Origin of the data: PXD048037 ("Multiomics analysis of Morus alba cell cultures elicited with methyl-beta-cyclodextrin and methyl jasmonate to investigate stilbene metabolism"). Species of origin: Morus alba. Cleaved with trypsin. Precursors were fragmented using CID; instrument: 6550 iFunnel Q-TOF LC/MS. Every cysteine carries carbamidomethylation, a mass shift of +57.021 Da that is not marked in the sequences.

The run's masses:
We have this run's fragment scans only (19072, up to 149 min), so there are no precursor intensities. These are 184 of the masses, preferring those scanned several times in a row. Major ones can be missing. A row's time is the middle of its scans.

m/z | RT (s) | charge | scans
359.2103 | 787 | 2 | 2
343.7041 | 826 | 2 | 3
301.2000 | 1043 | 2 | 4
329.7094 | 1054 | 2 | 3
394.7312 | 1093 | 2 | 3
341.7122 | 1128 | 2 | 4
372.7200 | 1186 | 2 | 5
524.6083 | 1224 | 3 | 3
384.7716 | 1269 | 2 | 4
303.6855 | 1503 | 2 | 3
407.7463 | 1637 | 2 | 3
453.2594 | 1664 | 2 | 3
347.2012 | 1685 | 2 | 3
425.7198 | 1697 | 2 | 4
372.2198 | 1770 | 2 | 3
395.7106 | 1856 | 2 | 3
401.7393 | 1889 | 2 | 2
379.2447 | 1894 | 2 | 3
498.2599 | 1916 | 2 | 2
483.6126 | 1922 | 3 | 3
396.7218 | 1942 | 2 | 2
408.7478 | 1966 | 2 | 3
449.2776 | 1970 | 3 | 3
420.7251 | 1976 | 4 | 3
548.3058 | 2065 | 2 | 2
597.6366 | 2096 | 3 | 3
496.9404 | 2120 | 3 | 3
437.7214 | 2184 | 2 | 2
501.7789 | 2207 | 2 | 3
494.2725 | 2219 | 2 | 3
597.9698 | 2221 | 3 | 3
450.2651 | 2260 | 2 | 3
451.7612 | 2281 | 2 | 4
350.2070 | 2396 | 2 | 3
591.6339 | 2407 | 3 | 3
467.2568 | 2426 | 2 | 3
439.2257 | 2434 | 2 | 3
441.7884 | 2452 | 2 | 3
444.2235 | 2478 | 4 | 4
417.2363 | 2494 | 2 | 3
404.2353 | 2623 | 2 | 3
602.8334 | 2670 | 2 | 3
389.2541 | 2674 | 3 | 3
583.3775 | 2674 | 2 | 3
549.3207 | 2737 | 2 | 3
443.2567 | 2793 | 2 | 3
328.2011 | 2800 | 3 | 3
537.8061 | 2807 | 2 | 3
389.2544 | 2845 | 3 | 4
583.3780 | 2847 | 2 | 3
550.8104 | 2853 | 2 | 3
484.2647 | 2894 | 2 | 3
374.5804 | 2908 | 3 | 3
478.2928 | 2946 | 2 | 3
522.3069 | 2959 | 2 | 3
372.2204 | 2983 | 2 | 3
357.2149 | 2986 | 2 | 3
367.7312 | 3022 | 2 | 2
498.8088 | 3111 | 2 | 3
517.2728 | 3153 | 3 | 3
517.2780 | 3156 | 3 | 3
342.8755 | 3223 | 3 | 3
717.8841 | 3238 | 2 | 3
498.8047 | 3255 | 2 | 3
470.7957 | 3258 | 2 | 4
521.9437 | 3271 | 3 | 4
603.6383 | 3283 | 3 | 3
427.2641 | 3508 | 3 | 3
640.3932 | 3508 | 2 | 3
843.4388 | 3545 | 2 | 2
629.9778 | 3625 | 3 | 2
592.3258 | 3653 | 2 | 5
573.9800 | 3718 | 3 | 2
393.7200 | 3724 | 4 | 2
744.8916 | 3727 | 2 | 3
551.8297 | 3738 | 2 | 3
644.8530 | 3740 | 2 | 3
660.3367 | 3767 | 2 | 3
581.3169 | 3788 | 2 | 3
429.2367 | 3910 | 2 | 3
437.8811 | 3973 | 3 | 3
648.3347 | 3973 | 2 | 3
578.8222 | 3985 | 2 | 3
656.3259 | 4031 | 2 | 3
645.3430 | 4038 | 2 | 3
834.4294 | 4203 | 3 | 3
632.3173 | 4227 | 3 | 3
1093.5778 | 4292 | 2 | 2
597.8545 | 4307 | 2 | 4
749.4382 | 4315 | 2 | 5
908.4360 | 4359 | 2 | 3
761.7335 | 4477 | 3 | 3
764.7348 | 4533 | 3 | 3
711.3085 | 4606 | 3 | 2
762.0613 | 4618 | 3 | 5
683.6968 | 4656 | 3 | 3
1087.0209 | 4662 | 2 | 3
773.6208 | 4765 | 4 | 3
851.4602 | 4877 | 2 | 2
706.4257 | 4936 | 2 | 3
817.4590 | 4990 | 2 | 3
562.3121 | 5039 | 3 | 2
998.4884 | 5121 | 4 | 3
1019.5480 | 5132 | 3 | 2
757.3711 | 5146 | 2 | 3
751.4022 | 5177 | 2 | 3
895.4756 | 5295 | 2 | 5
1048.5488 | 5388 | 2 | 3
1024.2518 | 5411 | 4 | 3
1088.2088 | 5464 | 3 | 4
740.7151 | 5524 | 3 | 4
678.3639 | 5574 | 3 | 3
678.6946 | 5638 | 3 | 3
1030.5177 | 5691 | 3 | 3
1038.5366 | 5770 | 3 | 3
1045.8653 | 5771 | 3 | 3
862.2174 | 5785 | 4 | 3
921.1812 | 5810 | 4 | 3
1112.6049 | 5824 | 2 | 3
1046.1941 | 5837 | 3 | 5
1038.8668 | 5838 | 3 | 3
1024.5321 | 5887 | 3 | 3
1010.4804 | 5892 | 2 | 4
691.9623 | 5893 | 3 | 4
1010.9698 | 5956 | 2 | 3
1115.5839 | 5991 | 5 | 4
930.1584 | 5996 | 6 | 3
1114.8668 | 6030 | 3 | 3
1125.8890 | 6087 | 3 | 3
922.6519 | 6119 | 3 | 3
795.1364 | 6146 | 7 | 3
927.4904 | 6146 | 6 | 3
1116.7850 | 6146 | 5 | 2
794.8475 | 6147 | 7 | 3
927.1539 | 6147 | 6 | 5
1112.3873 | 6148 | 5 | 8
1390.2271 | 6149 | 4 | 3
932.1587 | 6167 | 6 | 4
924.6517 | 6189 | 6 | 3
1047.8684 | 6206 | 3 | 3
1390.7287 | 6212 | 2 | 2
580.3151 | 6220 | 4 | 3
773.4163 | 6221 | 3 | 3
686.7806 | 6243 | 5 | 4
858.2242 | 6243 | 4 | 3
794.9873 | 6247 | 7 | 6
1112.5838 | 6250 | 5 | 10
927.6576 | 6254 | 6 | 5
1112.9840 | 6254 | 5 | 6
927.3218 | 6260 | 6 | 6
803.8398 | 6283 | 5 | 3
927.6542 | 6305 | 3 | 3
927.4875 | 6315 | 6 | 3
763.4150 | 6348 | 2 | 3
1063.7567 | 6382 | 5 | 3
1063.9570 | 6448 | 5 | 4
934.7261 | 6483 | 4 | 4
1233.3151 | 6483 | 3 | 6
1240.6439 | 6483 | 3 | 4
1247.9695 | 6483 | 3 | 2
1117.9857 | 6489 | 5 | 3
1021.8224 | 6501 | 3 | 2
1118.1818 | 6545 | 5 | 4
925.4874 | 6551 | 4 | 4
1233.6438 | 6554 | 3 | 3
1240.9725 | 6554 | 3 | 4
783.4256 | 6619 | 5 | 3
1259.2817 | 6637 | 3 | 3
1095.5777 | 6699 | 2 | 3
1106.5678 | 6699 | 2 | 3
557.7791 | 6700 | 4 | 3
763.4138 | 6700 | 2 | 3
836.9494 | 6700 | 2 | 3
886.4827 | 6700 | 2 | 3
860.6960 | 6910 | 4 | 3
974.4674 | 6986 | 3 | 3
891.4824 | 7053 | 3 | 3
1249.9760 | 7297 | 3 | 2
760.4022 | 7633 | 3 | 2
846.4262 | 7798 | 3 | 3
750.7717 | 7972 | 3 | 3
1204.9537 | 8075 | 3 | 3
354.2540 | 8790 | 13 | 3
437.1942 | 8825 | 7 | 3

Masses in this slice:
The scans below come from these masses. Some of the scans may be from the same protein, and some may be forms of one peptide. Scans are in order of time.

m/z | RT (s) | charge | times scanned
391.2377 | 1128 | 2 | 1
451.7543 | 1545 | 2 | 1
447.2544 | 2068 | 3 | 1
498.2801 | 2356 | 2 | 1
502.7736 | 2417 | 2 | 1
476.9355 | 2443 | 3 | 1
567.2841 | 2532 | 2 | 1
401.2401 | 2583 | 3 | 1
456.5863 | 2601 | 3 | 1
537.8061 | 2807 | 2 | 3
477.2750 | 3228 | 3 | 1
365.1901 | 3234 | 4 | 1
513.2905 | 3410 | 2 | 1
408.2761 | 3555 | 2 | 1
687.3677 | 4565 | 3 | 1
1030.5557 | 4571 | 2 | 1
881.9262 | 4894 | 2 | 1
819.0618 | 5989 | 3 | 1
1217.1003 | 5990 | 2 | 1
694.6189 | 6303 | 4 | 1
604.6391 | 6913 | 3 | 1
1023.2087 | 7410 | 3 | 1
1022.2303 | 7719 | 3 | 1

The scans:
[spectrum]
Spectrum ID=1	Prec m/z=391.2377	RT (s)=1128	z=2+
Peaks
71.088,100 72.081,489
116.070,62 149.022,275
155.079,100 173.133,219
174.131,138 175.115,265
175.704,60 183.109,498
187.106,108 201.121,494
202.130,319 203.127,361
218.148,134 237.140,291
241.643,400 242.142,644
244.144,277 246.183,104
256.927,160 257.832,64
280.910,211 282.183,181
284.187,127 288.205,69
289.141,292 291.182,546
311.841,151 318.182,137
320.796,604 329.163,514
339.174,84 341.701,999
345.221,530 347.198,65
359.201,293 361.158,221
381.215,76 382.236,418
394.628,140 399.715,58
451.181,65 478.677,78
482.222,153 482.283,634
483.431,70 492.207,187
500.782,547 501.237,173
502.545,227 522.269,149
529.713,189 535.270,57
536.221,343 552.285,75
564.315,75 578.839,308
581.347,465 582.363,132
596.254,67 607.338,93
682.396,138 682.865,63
Best candidate: VTVHGIR [98%]
From: Glyceraldehyde-3-phosphate dehydrogenase (L484_006912, W9SF99, Morus notabilis)
Labelled peaks: 72.081 -> imm. V; 175.115 -> y1; 183.109 -> b2-H2O; 201.121 -> b2; 241.643 -> y4++; 282.183 -> b3-H2O; 288.205 -> y2; 291.182 -> y5++; 341.701 -> y6++; 345.221 -> y3; 382.236 -> prec-H2O++; 482.283 -> y4; 564.315 -> y5-NH3; 581.347 -> y5; 682.396 -> y6

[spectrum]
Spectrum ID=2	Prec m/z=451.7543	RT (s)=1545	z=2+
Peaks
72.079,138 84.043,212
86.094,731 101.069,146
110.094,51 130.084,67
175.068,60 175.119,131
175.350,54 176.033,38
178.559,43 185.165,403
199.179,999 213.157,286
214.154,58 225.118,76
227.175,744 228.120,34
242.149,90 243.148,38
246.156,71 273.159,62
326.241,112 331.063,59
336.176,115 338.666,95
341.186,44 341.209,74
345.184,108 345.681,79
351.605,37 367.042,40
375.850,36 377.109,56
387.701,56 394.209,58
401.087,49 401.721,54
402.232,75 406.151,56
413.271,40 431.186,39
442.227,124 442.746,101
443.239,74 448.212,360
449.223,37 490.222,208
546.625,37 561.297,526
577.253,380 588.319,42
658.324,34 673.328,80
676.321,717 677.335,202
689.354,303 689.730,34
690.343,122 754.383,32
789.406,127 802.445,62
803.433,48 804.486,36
Best candidate: LLVSDEAR [90%]
From: ATP synthase subunit d, mitochondrial (L484_014126, W9SNX9, Morus notabilis)
Labelled peaks: 72.079 -> imm. V; 84.043 -> imm. E-H2O; 86.094 -> imm. L/I; 175.119 -> y1; 185.165 -> internal LV-CO; 199.179 -> a2; 213.157 -> internal LV; 227.175 -> b2; 246.156 -> y2; 326.241 -> b3; 338.666 -> y6++; 413.271 -> b4; 442.746 -> prec-H2O++; 443.239 -> prec-NH3++; 490.222 -> y4; 577.253 -> y5; 658.324 -> y6-H2O; 676.321 -> y6; 789.406 -> y7

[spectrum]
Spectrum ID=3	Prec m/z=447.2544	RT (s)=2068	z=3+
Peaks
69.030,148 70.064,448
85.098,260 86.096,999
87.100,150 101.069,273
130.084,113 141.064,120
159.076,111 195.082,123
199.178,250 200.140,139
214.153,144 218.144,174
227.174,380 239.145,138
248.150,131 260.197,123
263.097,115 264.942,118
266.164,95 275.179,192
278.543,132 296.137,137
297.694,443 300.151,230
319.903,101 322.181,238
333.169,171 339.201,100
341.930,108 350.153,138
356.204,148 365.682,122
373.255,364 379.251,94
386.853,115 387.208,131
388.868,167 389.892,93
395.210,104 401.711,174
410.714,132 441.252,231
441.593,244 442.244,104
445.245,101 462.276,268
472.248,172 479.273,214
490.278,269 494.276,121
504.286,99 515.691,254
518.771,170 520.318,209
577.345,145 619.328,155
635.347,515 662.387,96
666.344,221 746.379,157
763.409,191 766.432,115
Best candidate: HKIPTQDFVVR [98%]
From: Aspartyl aminopeptidase (L484_002684, W9S8L4, Morus notabilis)
Labelled peaks: 70.064 -> imm. P; 86.096 -> imm. L/I; 87.100 -> imm. L/I isotope; 248.150 -> b2-H2O; 266.164 -> b2; 373.255 -> y3; 379.251 -> b3; 401.711 -> b7-H2O++; 410.714 -> b7++; 441.252 -> prec-H2O+++; 472.248 -> y8-H2O++; 520.318 -> y4; 577.345 -> b5; 635.347 -> y5; 746.379 -> y6-NH3; 763.409 -> y6

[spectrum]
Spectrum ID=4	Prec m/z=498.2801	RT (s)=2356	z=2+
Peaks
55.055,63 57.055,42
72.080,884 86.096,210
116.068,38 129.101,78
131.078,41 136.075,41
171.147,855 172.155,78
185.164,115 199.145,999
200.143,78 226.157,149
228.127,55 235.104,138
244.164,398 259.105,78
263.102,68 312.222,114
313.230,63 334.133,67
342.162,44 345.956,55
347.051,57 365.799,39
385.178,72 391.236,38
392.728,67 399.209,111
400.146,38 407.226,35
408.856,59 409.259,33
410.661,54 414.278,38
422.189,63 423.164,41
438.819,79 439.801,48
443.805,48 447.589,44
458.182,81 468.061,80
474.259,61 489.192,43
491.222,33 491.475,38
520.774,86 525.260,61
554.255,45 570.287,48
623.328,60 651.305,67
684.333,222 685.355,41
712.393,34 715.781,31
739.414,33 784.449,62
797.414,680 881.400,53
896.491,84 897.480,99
Best candidate: VVINYYPK [99%]
From: Naringenin,2-oxoglutarate 3-dioxygenase (F3H, A0A1D8KVT4, Morus alba)
Labelled peaks: 72.080 -> imm. V; 86.096 -> imm. L/I; 129.101 -> y1-H2O; 136.075 -> imm. Y; 171.147 -> a2; 199.145 -> b2; 244.164 -> y2; 312.222 -> b3; 399.209 -> y6++; 407.226 -> y3; 554.255 -> internal INYY; 570.287 -> y4; 684.333 -> y5; 797.414 -> y6; 896.491 -> y7

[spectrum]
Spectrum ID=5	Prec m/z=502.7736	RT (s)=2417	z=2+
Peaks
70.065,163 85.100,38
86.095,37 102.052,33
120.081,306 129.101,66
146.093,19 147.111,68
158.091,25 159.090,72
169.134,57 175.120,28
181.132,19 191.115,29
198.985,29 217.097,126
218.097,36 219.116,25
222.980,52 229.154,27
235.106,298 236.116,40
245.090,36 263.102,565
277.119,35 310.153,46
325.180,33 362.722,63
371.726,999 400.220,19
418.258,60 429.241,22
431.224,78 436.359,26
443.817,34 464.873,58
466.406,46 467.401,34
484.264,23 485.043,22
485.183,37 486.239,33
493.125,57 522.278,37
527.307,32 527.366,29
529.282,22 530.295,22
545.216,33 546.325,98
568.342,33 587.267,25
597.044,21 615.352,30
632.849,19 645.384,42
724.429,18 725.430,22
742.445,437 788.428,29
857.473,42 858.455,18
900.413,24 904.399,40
Best candidate: FS[+27.9949]PVQGTLK [90%]
From: Epidermis-specific secreted glycoprotein EP1 (L484_018658, W9S9U6, Morus notabilis)
Labelled peaks: 70.065 -> imm. P; 86.095 -> imm. L/I; 120.081 -> imm. F; 129.101 -> y1-H2O; 147.111 -> y1; 235.106 -> a2; 245.090 -> b2-H2O; 263.102 -> b2; 362.722 -> y7-H2O++; 371.726 -> y7++; 400.220 -> internal QGTL; 418.258 -> y4; 429.241 -> y8++; 546.325 -> y5; 645.384 -> y6; 724.429 -> y7-H2O; 725.430 -> y7-NH3; 742.445 -> y7; 857.473 -> y8

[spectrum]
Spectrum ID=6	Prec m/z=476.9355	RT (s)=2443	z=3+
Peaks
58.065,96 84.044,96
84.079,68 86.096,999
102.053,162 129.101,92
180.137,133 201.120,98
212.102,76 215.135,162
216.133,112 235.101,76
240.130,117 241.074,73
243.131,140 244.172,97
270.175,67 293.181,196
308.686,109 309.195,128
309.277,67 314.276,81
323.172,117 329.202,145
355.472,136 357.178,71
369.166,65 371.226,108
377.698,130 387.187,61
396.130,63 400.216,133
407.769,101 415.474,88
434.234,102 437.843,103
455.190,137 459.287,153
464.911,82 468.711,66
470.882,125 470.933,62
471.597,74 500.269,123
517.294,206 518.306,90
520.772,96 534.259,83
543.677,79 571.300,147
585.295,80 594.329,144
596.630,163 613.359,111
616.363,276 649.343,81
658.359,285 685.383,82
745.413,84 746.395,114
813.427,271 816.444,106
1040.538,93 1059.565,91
Best candidate: IEKEIAEVQELK [99%]
From: ATP synthase subunit d, mitochondrial (L484_014126, W9SNX9, Morus notabilis)
Labelled peaks: 84.044 -> imm. E-H2O; 86.096 -> imm. L/I; 102.053 -> imm. E; 129.101 -> y1-H2O; 215.135 -> a2; 243.131 -> b2; 308.686 -> y5++; 371.226 -> b3; 387.187 -> internal EKE; 400.216 -> y7-NH3++; 470.933 -> prec-H2O+++; 500.269 -> b4; 517.294 -> y4; 520.772 -> b9++; 585.295 -> b10++; 613.359 -> b5; 616.363 -> y5; 649.343 -> y11-H2O++; 658.359 -> y11++; 745.413 -> y6; 813.427 -> b7; 816.444 -> y7; 1040.538 -> b9

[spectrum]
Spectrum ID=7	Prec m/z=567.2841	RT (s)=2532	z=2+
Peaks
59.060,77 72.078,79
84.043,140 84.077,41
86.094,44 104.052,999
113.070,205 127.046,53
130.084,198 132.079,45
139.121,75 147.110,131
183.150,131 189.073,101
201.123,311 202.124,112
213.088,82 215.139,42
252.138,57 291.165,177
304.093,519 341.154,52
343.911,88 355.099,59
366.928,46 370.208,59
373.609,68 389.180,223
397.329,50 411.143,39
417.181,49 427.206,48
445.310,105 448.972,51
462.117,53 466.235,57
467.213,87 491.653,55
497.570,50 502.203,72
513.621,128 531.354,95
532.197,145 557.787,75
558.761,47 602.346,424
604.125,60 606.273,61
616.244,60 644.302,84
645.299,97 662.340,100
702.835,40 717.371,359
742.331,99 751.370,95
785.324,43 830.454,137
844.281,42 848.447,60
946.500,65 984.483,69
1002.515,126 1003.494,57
Best candidate: MGDIDPLTGSK [90%]
From: Peroxidase (L484_002213, W9QCN8, Morus notabilis)
Labelled peaks: 86.094 -> imm. L/I; 104.052 -> imm. M; 130.084 -> y1-NH3; 147.110 -> y1; 215.139 -> internal LT; 291.165 -> y3; 304.093 -> b3; 389.180 -> a4; 417.181 -> b4; 532.197 -> b5; 558.761 -> prec-NH3++; 602.346 -> y6; 717.371 -> y7; 742.331 -> b7; 830.454 -> y8; 984.483 -> y10-H2O; 1002.515 -> y10

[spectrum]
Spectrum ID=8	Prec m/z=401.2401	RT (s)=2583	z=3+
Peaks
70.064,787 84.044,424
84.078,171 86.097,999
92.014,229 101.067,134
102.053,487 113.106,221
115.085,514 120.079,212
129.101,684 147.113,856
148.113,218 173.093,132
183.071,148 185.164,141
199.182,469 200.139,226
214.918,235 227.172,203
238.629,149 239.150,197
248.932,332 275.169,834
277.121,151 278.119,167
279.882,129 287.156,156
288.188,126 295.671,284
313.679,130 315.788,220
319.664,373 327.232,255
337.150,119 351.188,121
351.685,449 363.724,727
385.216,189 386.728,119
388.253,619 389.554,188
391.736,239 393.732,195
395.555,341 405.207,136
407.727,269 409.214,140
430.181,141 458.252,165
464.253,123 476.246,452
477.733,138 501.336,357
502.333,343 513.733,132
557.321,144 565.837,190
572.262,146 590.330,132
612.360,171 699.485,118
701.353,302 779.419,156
Best candidate: AKFEPQLLGAK [90%]
From: Putative methionine--tRNA ligase (L484_011249, W9RLU8, Morus notabilis)
Labelled peaks: 70.064 -> imm. P; 84.044 -> imm. E-H2O; 86.097 -> imm. L/I; 101.067 -> y2-NH3++; 120.079 -> imm. F; 129.101 -> y1-H2O; 147.113 -> y1; 200.139 -> b2; 238.629 -> b4++; 275.169 -> y3; 287.156 -> b5++; 351.188 -> b6++; 363.724 -> y7++; 388.253 -> y4; 395.555 -> prec-NH3+++; 407.727 -> b7++; 476.246 -> b4; 501.336 -> y5; 557.321 -> y10-NH3++; 565.837 -> y10++; 612.360 -> y6-NH3; 701.353 -> b6

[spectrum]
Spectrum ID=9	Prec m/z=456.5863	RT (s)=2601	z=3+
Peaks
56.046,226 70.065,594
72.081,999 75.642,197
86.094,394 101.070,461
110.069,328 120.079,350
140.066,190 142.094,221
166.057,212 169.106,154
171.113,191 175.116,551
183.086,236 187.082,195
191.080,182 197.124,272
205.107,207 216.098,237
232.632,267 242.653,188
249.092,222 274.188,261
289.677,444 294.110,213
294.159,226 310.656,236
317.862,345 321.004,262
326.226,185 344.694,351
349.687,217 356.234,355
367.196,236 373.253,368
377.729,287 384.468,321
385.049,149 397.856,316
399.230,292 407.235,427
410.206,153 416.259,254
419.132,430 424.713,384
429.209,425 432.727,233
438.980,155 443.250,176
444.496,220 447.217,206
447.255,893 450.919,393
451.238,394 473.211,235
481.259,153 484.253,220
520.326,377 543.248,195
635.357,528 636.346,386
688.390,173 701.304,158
Relative to scan 3, this peptide measures about 28.00 Da heavier. Shared peaks include that scan's y3, y4 and y5. Moved by the same mass, divided by the ion's charge: that scan's b2 to 294.159, b7++ to 424.713.
Best candidate: [+27.9949]-HKIPTQDFVVR [85%]; anything else [15%]
From: Aspartyl aminopeptidase (L484_002684, W9S8L4, Morus notabilis)
Labelled peaks: 70.065 -> imm. P; 72.081 -> imm. V; 86.094 -> imm. L/I; 101.070 -> imm. Q; 110.069 -> imm. H; 120.079 -> imm. F; 166.057 -> b1; 175.116 -> y1; 274.188 -> y2; 294.159 -> b2; 356.234 -> y3-NH3; 367.196 -> b6++; 373.253 -> y3; 407.235 -> b3; 424.713 -> b7++; 432.727 -> y7++; 450.919 -> prec-NH3+++; 481.259 -> y8++; 520.326 -> y4; 635.357 -> y5

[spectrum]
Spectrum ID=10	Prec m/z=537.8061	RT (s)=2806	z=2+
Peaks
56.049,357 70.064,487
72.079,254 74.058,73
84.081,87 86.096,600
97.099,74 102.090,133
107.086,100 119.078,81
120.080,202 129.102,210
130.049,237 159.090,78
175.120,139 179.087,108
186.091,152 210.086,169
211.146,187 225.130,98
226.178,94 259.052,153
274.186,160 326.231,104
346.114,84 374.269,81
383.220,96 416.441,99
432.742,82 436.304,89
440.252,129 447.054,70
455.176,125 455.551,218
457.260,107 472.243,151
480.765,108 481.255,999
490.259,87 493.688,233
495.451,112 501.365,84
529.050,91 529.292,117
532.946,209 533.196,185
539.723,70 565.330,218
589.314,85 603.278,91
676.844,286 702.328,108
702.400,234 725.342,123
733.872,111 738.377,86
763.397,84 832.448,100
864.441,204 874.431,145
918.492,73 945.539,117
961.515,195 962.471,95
Compared with scan 9, this peptide measures about 293.14 Da lighter. Shared peaks include scan 9's y1, y2 and y8++.
Best candidate: IPTQDFVVR [90%]
From: Aspartyl aminopeptidase (L484_002684, W9S8L4, Morus notabilis)
Labelled peaks: 70.064 -> imm. P; 72.079 -> imm. V; 86.096 -> imm. L/I; 120.080 -> imm. F; 175.120 -> y1; 211.146 -> b2; 274.186 -> y2; 440.252 -> b4; 481.255 -> y8++; 529.292 -> prec-NH3++; 763.397 -> y6; 864.441 -> y7; 961.515 -> y8

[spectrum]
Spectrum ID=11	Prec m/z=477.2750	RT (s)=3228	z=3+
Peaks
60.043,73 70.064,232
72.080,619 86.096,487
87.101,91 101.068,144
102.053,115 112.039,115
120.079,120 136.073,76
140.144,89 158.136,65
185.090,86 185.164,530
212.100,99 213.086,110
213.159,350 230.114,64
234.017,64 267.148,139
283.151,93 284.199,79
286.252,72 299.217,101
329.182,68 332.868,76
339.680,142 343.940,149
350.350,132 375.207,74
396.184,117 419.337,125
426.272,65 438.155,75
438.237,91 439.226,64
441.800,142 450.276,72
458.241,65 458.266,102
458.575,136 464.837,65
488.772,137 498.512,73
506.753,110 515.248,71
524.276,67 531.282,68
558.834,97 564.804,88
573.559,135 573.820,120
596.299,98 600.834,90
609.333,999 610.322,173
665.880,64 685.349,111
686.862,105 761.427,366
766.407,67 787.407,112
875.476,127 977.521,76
Best candidate: VIAASLNPVDFKR [95%]
From: Quinone oxidoreductase-like protein (L484_020496, W9S0J5, Morus notabilis)
Labelled peaks: 60.043 -> imm. S; 70.064 -> imm. P; 72.080 -> imm. V; 86.096 -> imm. L/I; 87.101 -> imm. L/I isotope; 120.079 -> imm. F; 185.164 -> a2; 212.100 -> internal NP; 213.159 -> b2; 230.114 -> internal AAS; 284.199 -> b3; 438.237 -> y7++; 450.276 -> y3; 564.804 -> y10-H2O++; 573.820 -> y10++; 600.834 -> y11-NH3++; 609.333 -> y11++; 665.880 -> y12++; 761.427 -> y6; 875.476 -> y7

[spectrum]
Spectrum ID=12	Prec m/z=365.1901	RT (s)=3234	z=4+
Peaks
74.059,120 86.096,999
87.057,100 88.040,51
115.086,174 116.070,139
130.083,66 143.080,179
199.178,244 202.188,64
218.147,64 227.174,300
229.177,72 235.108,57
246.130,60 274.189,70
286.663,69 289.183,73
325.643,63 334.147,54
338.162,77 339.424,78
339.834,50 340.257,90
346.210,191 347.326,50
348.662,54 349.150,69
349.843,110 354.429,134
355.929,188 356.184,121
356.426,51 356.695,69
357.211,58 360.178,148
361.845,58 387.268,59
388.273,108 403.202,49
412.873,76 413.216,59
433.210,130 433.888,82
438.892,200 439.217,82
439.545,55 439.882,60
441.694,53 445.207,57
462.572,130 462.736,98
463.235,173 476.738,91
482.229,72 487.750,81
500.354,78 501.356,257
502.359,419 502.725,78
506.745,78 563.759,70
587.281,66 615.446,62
Best candidate: not identified

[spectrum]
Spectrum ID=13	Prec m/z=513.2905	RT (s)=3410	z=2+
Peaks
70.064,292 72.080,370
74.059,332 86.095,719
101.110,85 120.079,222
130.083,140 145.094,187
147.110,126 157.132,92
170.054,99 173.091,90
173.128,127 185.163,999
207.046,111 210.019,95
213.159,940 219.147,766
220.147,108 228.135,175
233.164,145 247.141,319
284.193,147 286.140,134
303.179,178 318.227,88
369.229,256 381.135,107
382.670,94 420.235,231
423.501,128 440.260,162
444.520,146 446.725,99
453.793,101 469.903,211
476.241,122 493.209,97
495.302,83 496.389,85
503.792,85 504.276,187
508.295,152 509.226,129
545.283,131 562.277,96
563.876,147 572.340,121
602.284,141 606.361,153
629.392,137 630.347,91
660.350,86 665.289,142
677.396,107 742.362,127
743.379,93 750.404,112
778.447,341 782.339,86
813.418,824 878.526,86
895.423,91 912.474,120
Best candidate: IVAYDFGIK [95%]
From: Carbamoyl phosphate synthase small chain, chloroplastic (L484_018379, W9QRH7, Morus notabilis)
Labelled peaks: 72.080 -> imm. V; 86.095 -> imm. L/I; 120.079 -> imm. F; 130.083 -> y1-NH3; 147.110 -> y1; 185.163 -> a2; 213.159 -> b2; 284.193 -> b3; 504.276 -> prec-H2O++; 562.277 -> b5; 742.362 -> y6; 813.418 -> y7; 912.474 -> y8

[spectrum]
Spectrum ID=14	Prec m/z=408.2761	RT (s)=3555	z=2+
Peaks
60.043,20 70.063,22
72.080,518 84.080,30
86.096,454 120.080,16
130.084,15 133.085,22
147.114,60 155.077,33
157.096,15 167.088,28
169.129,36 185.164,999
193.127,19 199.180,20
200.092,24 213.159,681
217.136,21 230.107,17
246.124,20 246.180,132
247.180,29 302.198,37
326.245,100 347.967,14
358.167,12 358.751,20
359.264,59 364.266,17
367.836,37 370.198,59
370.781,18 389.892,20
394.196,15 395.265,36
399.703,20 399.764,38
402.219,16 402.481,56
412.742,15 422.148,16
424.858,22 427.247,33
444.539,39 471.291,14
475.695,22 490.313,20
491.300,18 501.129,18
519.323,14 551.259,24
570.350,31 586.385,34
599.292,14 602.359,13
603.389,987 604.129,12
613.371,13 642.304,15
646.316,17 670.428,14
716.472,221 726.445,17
Best candidate: VIIMLVK [99%]
From: 6-phosphogluconate dehydrogenase, decarboxylating (L484_026532, W9QZ41, Morus notabilis)
Labelled peaks: 72.080 -> imm. V; 84.080 -> imm. K-NH3; 86.096 -> imm. L/I; 130.084 -> y1-NH3; 147.114 -> y1; 185.164 -> a2; 213.159 -> b2; 246.180 -> y2; 302.198 -> y5++; 326.245 -> b3; 359.264 -> y3; 399.764 -> prec-NH3++; 603.389 -> y5; 716.472 -> y6

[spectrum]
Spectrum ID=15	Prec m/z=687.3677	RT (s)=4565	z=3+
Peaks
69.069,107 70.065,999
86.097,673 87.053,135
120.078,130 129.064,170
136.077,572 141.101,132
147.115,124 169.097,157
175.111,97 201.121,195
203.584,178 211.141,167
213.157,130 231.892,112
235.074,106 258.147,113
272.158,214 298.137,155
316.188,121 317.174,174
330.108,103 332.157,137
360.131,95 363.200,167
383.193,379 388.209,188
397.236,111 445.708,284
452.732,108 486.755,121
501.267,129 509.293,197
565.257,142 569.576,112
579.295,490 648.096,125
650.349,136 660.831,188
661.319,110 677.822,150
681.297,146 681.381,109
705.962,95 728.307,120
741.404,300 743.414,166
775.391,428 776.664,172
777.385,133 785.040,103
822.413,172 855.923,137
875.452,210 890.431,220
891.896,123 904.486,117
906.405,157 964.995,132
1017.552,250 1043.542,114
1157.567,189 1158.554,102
Best candidate: LSIATFQNPAPEATVYPLK [65%]; anything else [35%]
From: Naringenin,2-oxoglutarate 3-dioxygenase (F3H, A0A1D8KVT4, Morus alba), if the peptide is right
Labelled peaks: 70.065 -> imm. P; 86.097 -> imm. L/I; 87.053 -> imm. N; 120.078 -> imm. F; 136.077 -> imm. Y; 147.115 -> y1; 201.121 -> b2; 272.158 -> internal SIA; 298.137 -> internal APE; 650.349 -> y12++; 743.414 -> b7-H2O; 875.452 -> b8; 964.995 -> y18-H2O++; 1017.552 -> y9; 1043.542 -> b10

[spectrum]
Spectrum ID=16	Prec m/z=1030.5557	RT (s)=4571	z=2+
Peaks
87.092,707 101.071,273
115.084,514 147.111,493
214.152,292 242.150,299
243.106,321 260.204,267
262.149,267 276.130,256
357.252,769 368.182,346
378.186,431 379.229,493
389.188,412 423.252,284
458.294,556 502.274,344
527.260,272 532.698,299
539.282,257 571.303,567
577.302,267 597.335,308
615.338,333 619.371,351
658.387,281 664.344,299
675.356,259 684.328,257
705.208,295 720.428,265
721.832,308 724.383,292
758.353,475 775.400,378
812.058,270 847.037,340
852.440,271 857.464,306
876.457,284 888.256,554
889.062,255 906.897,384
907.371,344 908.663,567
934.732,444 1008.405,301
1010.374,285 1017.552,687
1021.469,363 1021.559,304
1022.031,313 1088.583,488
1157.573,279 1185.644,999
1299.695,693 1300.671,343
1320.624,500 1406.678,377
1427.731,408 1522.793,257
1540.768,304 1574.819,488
Best candidate: LSIATFQNPAPEATVYPLK [99%]
From: Naringenin,2-oxoglutarate 3-dioxygenase (F3H, A0A1D8KVT4, Morus alba)
Labelled peaks: 101.071 -> imm. Q; 147.111 -> y1; 357.252 -> y3; 615.338 -> b6-H2O; 619.371 -> y5; 720.428 -> y6; 857.464 -> b8-H2O; 1017.552 -> y9; 1021.559 -> prec-H2O++; 1022.031 -> prec-NH3++; 1088.583 -> y10; 1185.644 -> y11; 1299.695 -> y12; 1427.731 -> y13; 1522.793 -> b15-H2O; 1540.768 -> b15; 1574.819 -> y14

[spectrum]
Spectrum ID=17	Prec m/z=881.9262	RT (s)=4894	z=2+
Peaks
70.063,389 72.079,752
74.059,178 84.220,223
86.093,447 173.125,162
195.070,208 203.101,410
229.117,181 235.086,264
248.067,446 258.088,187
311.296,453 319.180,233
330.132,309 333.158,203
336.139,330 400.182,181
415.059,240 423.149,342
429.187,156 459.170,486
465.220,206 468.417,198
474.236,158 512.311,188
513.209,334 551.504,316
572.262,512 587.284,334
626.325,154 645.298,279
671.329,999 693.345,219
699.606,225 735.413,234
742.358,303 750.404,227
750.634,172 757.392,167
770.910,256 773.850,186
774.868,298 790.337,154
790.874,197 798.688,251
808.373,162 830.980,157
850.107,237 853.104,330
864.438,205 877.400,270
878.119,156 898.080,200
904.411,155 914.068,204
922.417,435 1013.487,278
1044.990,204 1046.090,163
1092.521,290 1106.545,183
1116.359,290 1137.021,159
Best candidate: DDVELVAVNDPFITTD [99%]
From: Glyceraldehyde-3-phosphate dehydrogenase (L484_006912, W9SF99, Morus notabilis)
Labelled peaks: 70.063 -> imm. P; 72.079 -> imm. V; 74.059 -> imm. T; 330.132 -> b3; 336.139 -> y3; 400.182 -> internal AVND; 459.170 -> b4; 572.262 -> b5; 671.329 -> b6; 693.345 -> y6; 742.358 -> b7; 808.373 -> y7; 904.411 -> y8-H2O; 922.417 -> y8; 1092.521 -> y10

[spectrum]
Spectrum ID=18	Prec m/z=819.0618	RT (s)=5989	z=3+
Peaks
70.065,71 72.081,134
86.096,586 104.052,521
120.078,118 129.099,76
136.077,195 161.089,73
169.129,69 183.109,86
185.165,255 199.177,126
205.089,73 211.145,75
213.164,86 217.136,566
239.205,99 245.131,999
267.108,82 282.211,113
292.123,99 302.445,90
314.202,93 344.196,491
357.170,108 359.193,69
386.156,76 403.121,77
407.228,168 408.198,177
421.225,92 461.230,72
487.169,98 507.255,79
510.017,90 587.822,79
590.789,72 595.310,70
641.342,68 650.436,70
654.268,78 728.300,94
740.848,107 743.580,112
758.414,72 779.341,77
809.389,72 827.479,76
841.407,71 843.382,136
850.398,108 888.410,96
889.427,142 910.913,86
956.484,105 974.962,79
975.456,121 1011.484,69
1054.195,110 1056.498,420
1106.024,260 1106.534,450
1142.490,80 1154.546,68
Best candidate: MLVYQDLLSGDELLSDSFPYK with a sodium ion in place of a proton (+21.982 Da); the site is not settled [35%]; anything else [65%]
From: Translationally-controlled tumor protein homolog (L484_023512, W9RVE9, Morus notabilis), if the peptide is right
Labelled peaks: 70.065 -> imm. P; 72.081 -> imm. V; 86.096 -> imm. L/I; 104.052 -> imm. M; 136.077 -> imm. Y; 217.136 -> a2; 245.131 -> b2; 344.196 -> b3; 407.228 -> y3; 507.255 -> b4; 590.789 -> y10-H2O++; 843.382 -> y7; 956.484 -> y8; 974.962 -> y17++; 975.456 -> y17++ isotope; 1056.498 -> y18++; 1106.024 -> y19++; 1106.534 -> y19++ isotope

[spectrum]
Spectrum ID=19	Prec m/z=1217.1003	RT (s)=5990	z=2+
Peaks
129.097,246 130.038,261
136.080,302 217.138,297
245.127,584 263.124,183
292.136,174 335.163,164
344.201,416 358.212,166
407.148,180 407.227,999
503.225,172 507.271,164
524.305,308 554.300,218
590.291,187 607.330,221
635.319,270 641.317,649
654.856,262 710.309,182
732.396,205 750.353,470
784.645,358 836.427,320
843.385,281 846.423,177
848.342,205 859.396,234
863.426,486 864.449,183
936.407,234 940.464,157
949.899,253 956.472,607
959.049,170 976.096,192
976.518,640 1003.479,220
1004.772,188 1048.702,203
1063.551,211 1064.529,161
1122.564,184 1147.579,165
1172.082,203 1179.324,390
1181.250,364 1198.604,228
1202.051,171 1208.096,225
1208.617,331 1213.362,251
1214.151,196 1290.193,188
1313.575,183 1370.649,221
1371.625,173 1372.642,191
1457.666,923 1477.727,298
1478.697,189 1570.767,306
Best candidate: MLVYQDLLSGDELLSDSFPYK [99%]
From: Translationally-controlled tumor protein homolog (L484_023512, W9RVE9, Morus notabilis)
Labelled peaks: 217.138 -> a2; 245.127 -> b2; 344.201 -> b3; 407.227 -> y3; 507.271 -> b4; 554.300 -> y4; 607.330 -> a5; 635.319 -> b5; 641.317 -> y5; 750.353 -> b6; 843.385 -> y7; 846.423 -> b7-NH3; 863.426 -> b7; 956.472 -> y8; 976.518 -> b8; 1063.551 -> b9; 1198.604 -> y10; 1208.096 -> prec-H2O++; 1370.649 -> y12; 1457.666 -> y13; 1477.727 -> b13; 1570.767 -> y14

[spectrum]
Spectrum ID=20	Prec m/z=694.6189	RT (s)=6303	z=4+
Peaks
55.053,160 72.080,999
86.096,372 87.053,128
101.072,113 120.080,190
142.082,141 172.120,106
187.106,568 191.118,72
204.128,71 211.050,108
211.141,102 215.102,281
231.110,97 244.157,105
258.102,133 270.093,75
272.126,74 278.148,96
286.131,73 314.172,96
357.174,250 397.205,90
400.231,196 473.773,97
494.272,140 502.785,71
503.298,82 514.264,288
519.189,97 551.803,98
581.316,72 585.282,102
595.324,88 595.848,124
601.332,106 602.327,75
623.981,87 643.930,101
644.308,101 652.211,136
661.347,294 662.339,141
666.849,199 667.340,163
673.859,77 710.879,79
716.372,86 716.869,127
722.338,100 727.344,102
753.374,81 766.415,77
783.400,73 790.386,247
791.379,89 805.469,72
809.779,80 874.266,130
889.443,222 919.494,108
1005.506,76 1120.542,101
Best candidate: DVLNILHNLQGDVVAADVVEFNPQR [90%]
From: arginase (L484_025588, W9RJ66, Morus notabilis)
Labelled peaks: 72.080 -> imm. V; 86.096 -> imm. L/I; 101.072 -> imm. Q; 120.080 -> imm. F; 187.106 -> a2; 215.102 -> b2; 314.172 -> internal DVV; 357.174 -> internal VAAD; 400.231 -> y3; 514.264 -> y4; 644.308 -> y5-NH3; 661.347 -> y5; 666.849 -> b12++; 716.372 -> b13++; 716.869 -> b13++ isotope; 790.386 -> y6; 805.469 -> b7; 889.443 -> y7; 919.494 -> b8

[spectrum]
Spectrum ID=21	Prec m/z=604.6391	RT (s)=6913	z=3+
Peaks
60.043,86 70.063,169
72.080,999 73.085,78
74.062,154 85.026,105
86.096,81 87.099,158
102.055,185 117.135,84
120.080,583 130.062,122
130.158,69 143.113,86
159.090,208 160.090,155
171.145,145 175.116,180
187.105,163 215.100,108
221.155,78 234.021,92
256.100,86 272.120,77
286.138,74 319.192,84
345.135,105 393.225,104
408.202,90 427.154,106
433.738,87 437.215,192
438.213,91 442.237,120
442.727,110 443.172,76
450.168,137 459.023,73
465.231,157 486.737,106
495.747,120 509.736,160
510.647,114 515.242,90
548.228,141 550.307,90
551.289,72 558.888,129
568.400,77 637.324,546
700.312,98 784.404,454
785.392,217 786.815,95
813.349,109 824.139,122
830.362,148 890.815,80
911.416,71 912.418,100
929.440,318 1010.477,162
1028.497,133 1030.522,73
Best candidate: VDTQAWEVVFSIFDR [99%]
From: Epidermis-specific secreted glycoprotein EP1 (L484_018658, W9S9U6, Morus notabilis)
Labelled peaks: 60.043 -> imm. S; 72.080 -> imm. V; 86.096 -> imm. L/I; 102.055 -> imm. E; 120.080 -> imm. F; 159.090 -> imm. W; 175.116 -> y1; 187.105 -> a2; 215.100 -> b2; 437.215 -> y3; 442.237 -> y7++; 515.242 -> b5; 550.307 -> y4; 637.324 -> y5; 784.404 -> y6; 813.349 -> b7-NH3; 830.362 -> b7; 911.416 -> b8-H2O; 912.418 -> b8-NH3; 929.440 -> b8; 1010.477 -> b9-H2O; 1028.497 -> b9

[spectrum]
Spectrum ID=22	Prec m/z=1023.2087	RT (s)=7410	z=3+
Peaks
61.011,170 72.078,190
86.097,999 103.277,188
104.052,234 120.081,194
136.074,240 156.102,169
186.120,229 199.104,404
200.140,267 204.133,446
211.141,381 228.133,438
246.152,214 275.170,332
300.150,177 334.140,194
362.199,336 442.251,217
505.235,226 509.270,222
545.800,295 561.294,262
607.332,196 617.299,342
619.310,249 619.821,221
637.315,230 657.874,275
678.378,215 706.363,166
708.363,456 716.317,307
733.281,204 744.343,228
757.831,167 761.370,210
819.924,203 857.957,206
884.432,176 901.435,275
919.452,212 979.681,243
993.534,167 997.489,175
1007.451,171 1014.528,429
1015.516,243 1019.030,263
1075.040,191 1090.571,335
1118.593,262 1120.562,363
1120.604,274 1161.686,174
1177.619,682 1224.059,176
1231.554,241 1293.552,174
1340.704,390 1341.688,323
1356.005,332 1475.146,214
Best candidate: NLSFVEAASLPLALETAYGGLELAQFSAGK [40%]; anything else [60%]
Labelled peaks: 72.078 -> imm. V; 86.097 -> imm. L/I; 120.081 -> imm. F; 136.074 -> imm. Y; 200.140 -> a2; 204.133 -> y2; 211.141 -> internal LP; 228.133 -> b2; 275.170 -> y3; 362.199 -> y4; 509.270 -> y5; 561.294 -> b5; 619.310 -> y6-H2O; 706.363 -> y14++; 708.363 -> y7; 744.343 -> b7-NH3; 761.370 -> b7; 901.435 -> b9-H2O; 919.452 -> b9; 1014.528 -> b10-H2O; 1015.516 -> b10-NH3; 1118.593 -> y22++; 1120.604 -> y11; 1177.619 -> y12

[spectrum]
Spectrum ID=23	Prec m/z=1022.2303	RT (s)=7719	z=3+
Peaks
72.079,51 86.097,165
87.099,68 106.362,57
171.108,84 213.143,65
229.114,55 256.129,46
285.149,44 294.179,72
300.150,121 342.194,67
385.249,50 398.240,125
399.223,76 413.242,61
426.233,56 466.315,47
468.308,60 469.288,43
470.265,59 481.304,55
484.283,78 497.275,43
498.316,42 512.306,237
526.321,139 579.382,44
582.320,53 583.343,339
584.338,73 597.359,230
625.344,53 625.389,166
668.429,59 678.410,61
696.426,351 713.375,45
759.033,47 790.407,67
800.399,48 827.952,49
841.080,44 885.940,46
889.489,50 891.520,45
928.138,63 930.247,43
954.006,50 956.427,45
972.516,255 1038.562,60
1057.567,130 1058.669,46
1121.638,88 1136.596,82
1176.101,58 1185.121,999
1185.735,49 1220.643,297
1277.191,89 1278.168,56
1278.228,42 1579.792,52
Best candidate: VALDLLAPSAGLPPIGAIEEMDKVVGDVFK [90%]
From: EF-hand domain-containing protein (L484_003233, W9QG68, Morus notabilis)
Labelled peaks: 72.079 -> imm. V; 86.097 -> imm. L/I; 256.129 -> internal APS; 294.179 -> y2; 399.223 -> b4; 426.233 -> internal PSAGL; 512.306 -> b5; 625.389 -> b6; 668.429 -> a7; 678.410 -> b7-H2O; 696.426 -> b7; 790.407 -> y14++; 891.520 -> y8; 972.516 -> y18++; 1057.567 -> y20++; 1121.638 -> b12; 1136.596 -> y22++; 1176.101 -> y23-H2O++; 1185.121 -> y23++; 1220.643 -> y24++; 1277.191 -> y25++; 1579.792 -> y14

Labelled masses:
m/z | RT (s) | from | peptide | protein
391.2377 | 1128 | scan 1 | VTVHGIR | Glyceraldehyde-3-phosphate dehydrogenase (W9SF99)
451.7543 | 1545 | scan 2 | LLVSDEAR | ATP synthase subunit d, mitochondrial (W9SNX9)
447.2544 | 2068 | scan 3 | HKIPTQDFVVR | Aspartyl aminopeptidase (W9S8L4)
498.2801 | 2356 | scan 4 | VVINYYPK | F3H
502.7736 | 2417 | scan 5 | FS[+27.9949]PVQGTLK | Epidermis-specific secreted glycoprotein EP1 (W9S9U6)
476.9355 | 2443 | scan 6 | IEKEIAEVQELK | ATP synthase subunit d, mitochondrial (W9SNX9)
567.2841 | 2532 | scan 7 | MGDIDPLTGSK | Peroxidase (W9QCN8)
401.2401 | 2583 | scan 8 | AKFEPQLLGAK | Putative methionine--tRNA ligase (W9RLU8)
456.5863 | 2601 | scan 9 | [+27.9949]-HKIPTQDFVVR | Aspartyl aminopeptidase (W9S8L4)
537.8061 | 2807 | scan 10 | IPTQDFVVR | Aspartyl aminopeptidase (W9S8L4)
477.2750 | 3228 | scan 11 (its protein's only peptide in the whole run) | VIAASLNPVDFKR | Quinone oxidoreductase-like protein (W9S0J5) (rests on one peptide)
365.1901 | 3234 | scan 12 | unknown | -
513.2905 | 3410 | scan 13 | IVAYDFGIK | Carbamoyl phosphate synthase small chain, chloroplastic (W9QRH7)
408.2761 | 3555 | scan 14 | VIIMLVK | 6-phosphogluconate dehydrogenase, decarboxylating (W9QZ41)
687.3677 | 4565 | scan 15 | LSIATFQNPAPEATVYPLK (uncertain) | F3H, if the peptide is right
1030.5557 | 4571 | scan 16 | LSIATFQNPAPEATVYPLK | F3H
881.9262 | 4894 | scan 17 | DDVELVAVNDPFITTD | Glyceraldehyde-3-phosphate dehydrogenase (W9SF99)
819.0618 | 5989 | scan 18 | MLVYQDLLSGDELLSDSFPYK with a sodium ion in place of a proton (+21.982 Da); the site is not settled (only a guess) | Translationally-controlled tumor protein homolog (W9RVE9), if the peptide is right
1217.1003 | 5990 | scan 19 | MLVYQDLLSGDELLSDSFPYK | Translationally-controlled tumor protein homolog (W9RVE9)
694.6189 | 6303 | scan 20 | DVLNILHNLQGDVVAADVVEFNPQR | arginase (W9RJ66)
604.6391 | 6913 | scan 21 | VDTQAWEVVFSIFDR | Epidermis-specific secreted glycoprotein EP1 (W9S9U6)
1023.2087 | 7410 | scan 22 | NLSFVEAASLPLALETAYGGLELAQFSAGK (only a guess) | -
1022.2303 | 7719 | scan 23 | VALDLLAPSAGLPPIGAIEEMDKVVGDVFK | EF-hand domain-containing protein (W9QG68)

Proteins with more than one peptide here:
- Scans 1 and 17: 2 peptides of Glyceraldehyde-3-phosphate dehydrogenase (L484_006912, W9SF99, Morus notabilis). These scans cover residues 38-53 and 88-94 of its 349 residues.
- Scans 2 and 6: 2 peptides of ATP synthase subunit d, mitochondrial (L484_014126, W9SNX9, Morus notabilis). These scans cover residues 27-34 and 124-135 of its 168 residues.
- Scans 3, 9 and 10: 2 peptides of Aspartyl aminopeptidase (L484_002684, W9S8L4, Morus notabilis). These scans cover residues 430-440 of its 507 residues.
- Scans 4 and 16: 2 peptides of Naringenin,2-oxoglutarate 3-dioxygenase (F3H, A0A1D8KVT4, Morus alba). These scans cover residues 197-204 and 286-304 of its 365 residues. Scan 15 may belong here too.
- Scans 5 and 21: 2 peptides of Epidermis-specific secreted glycoprotein EP1 (L484_018658, W9S9U6, Morus notabilis). These scans cover residues 223-231 and 290-304 of its 431 residues.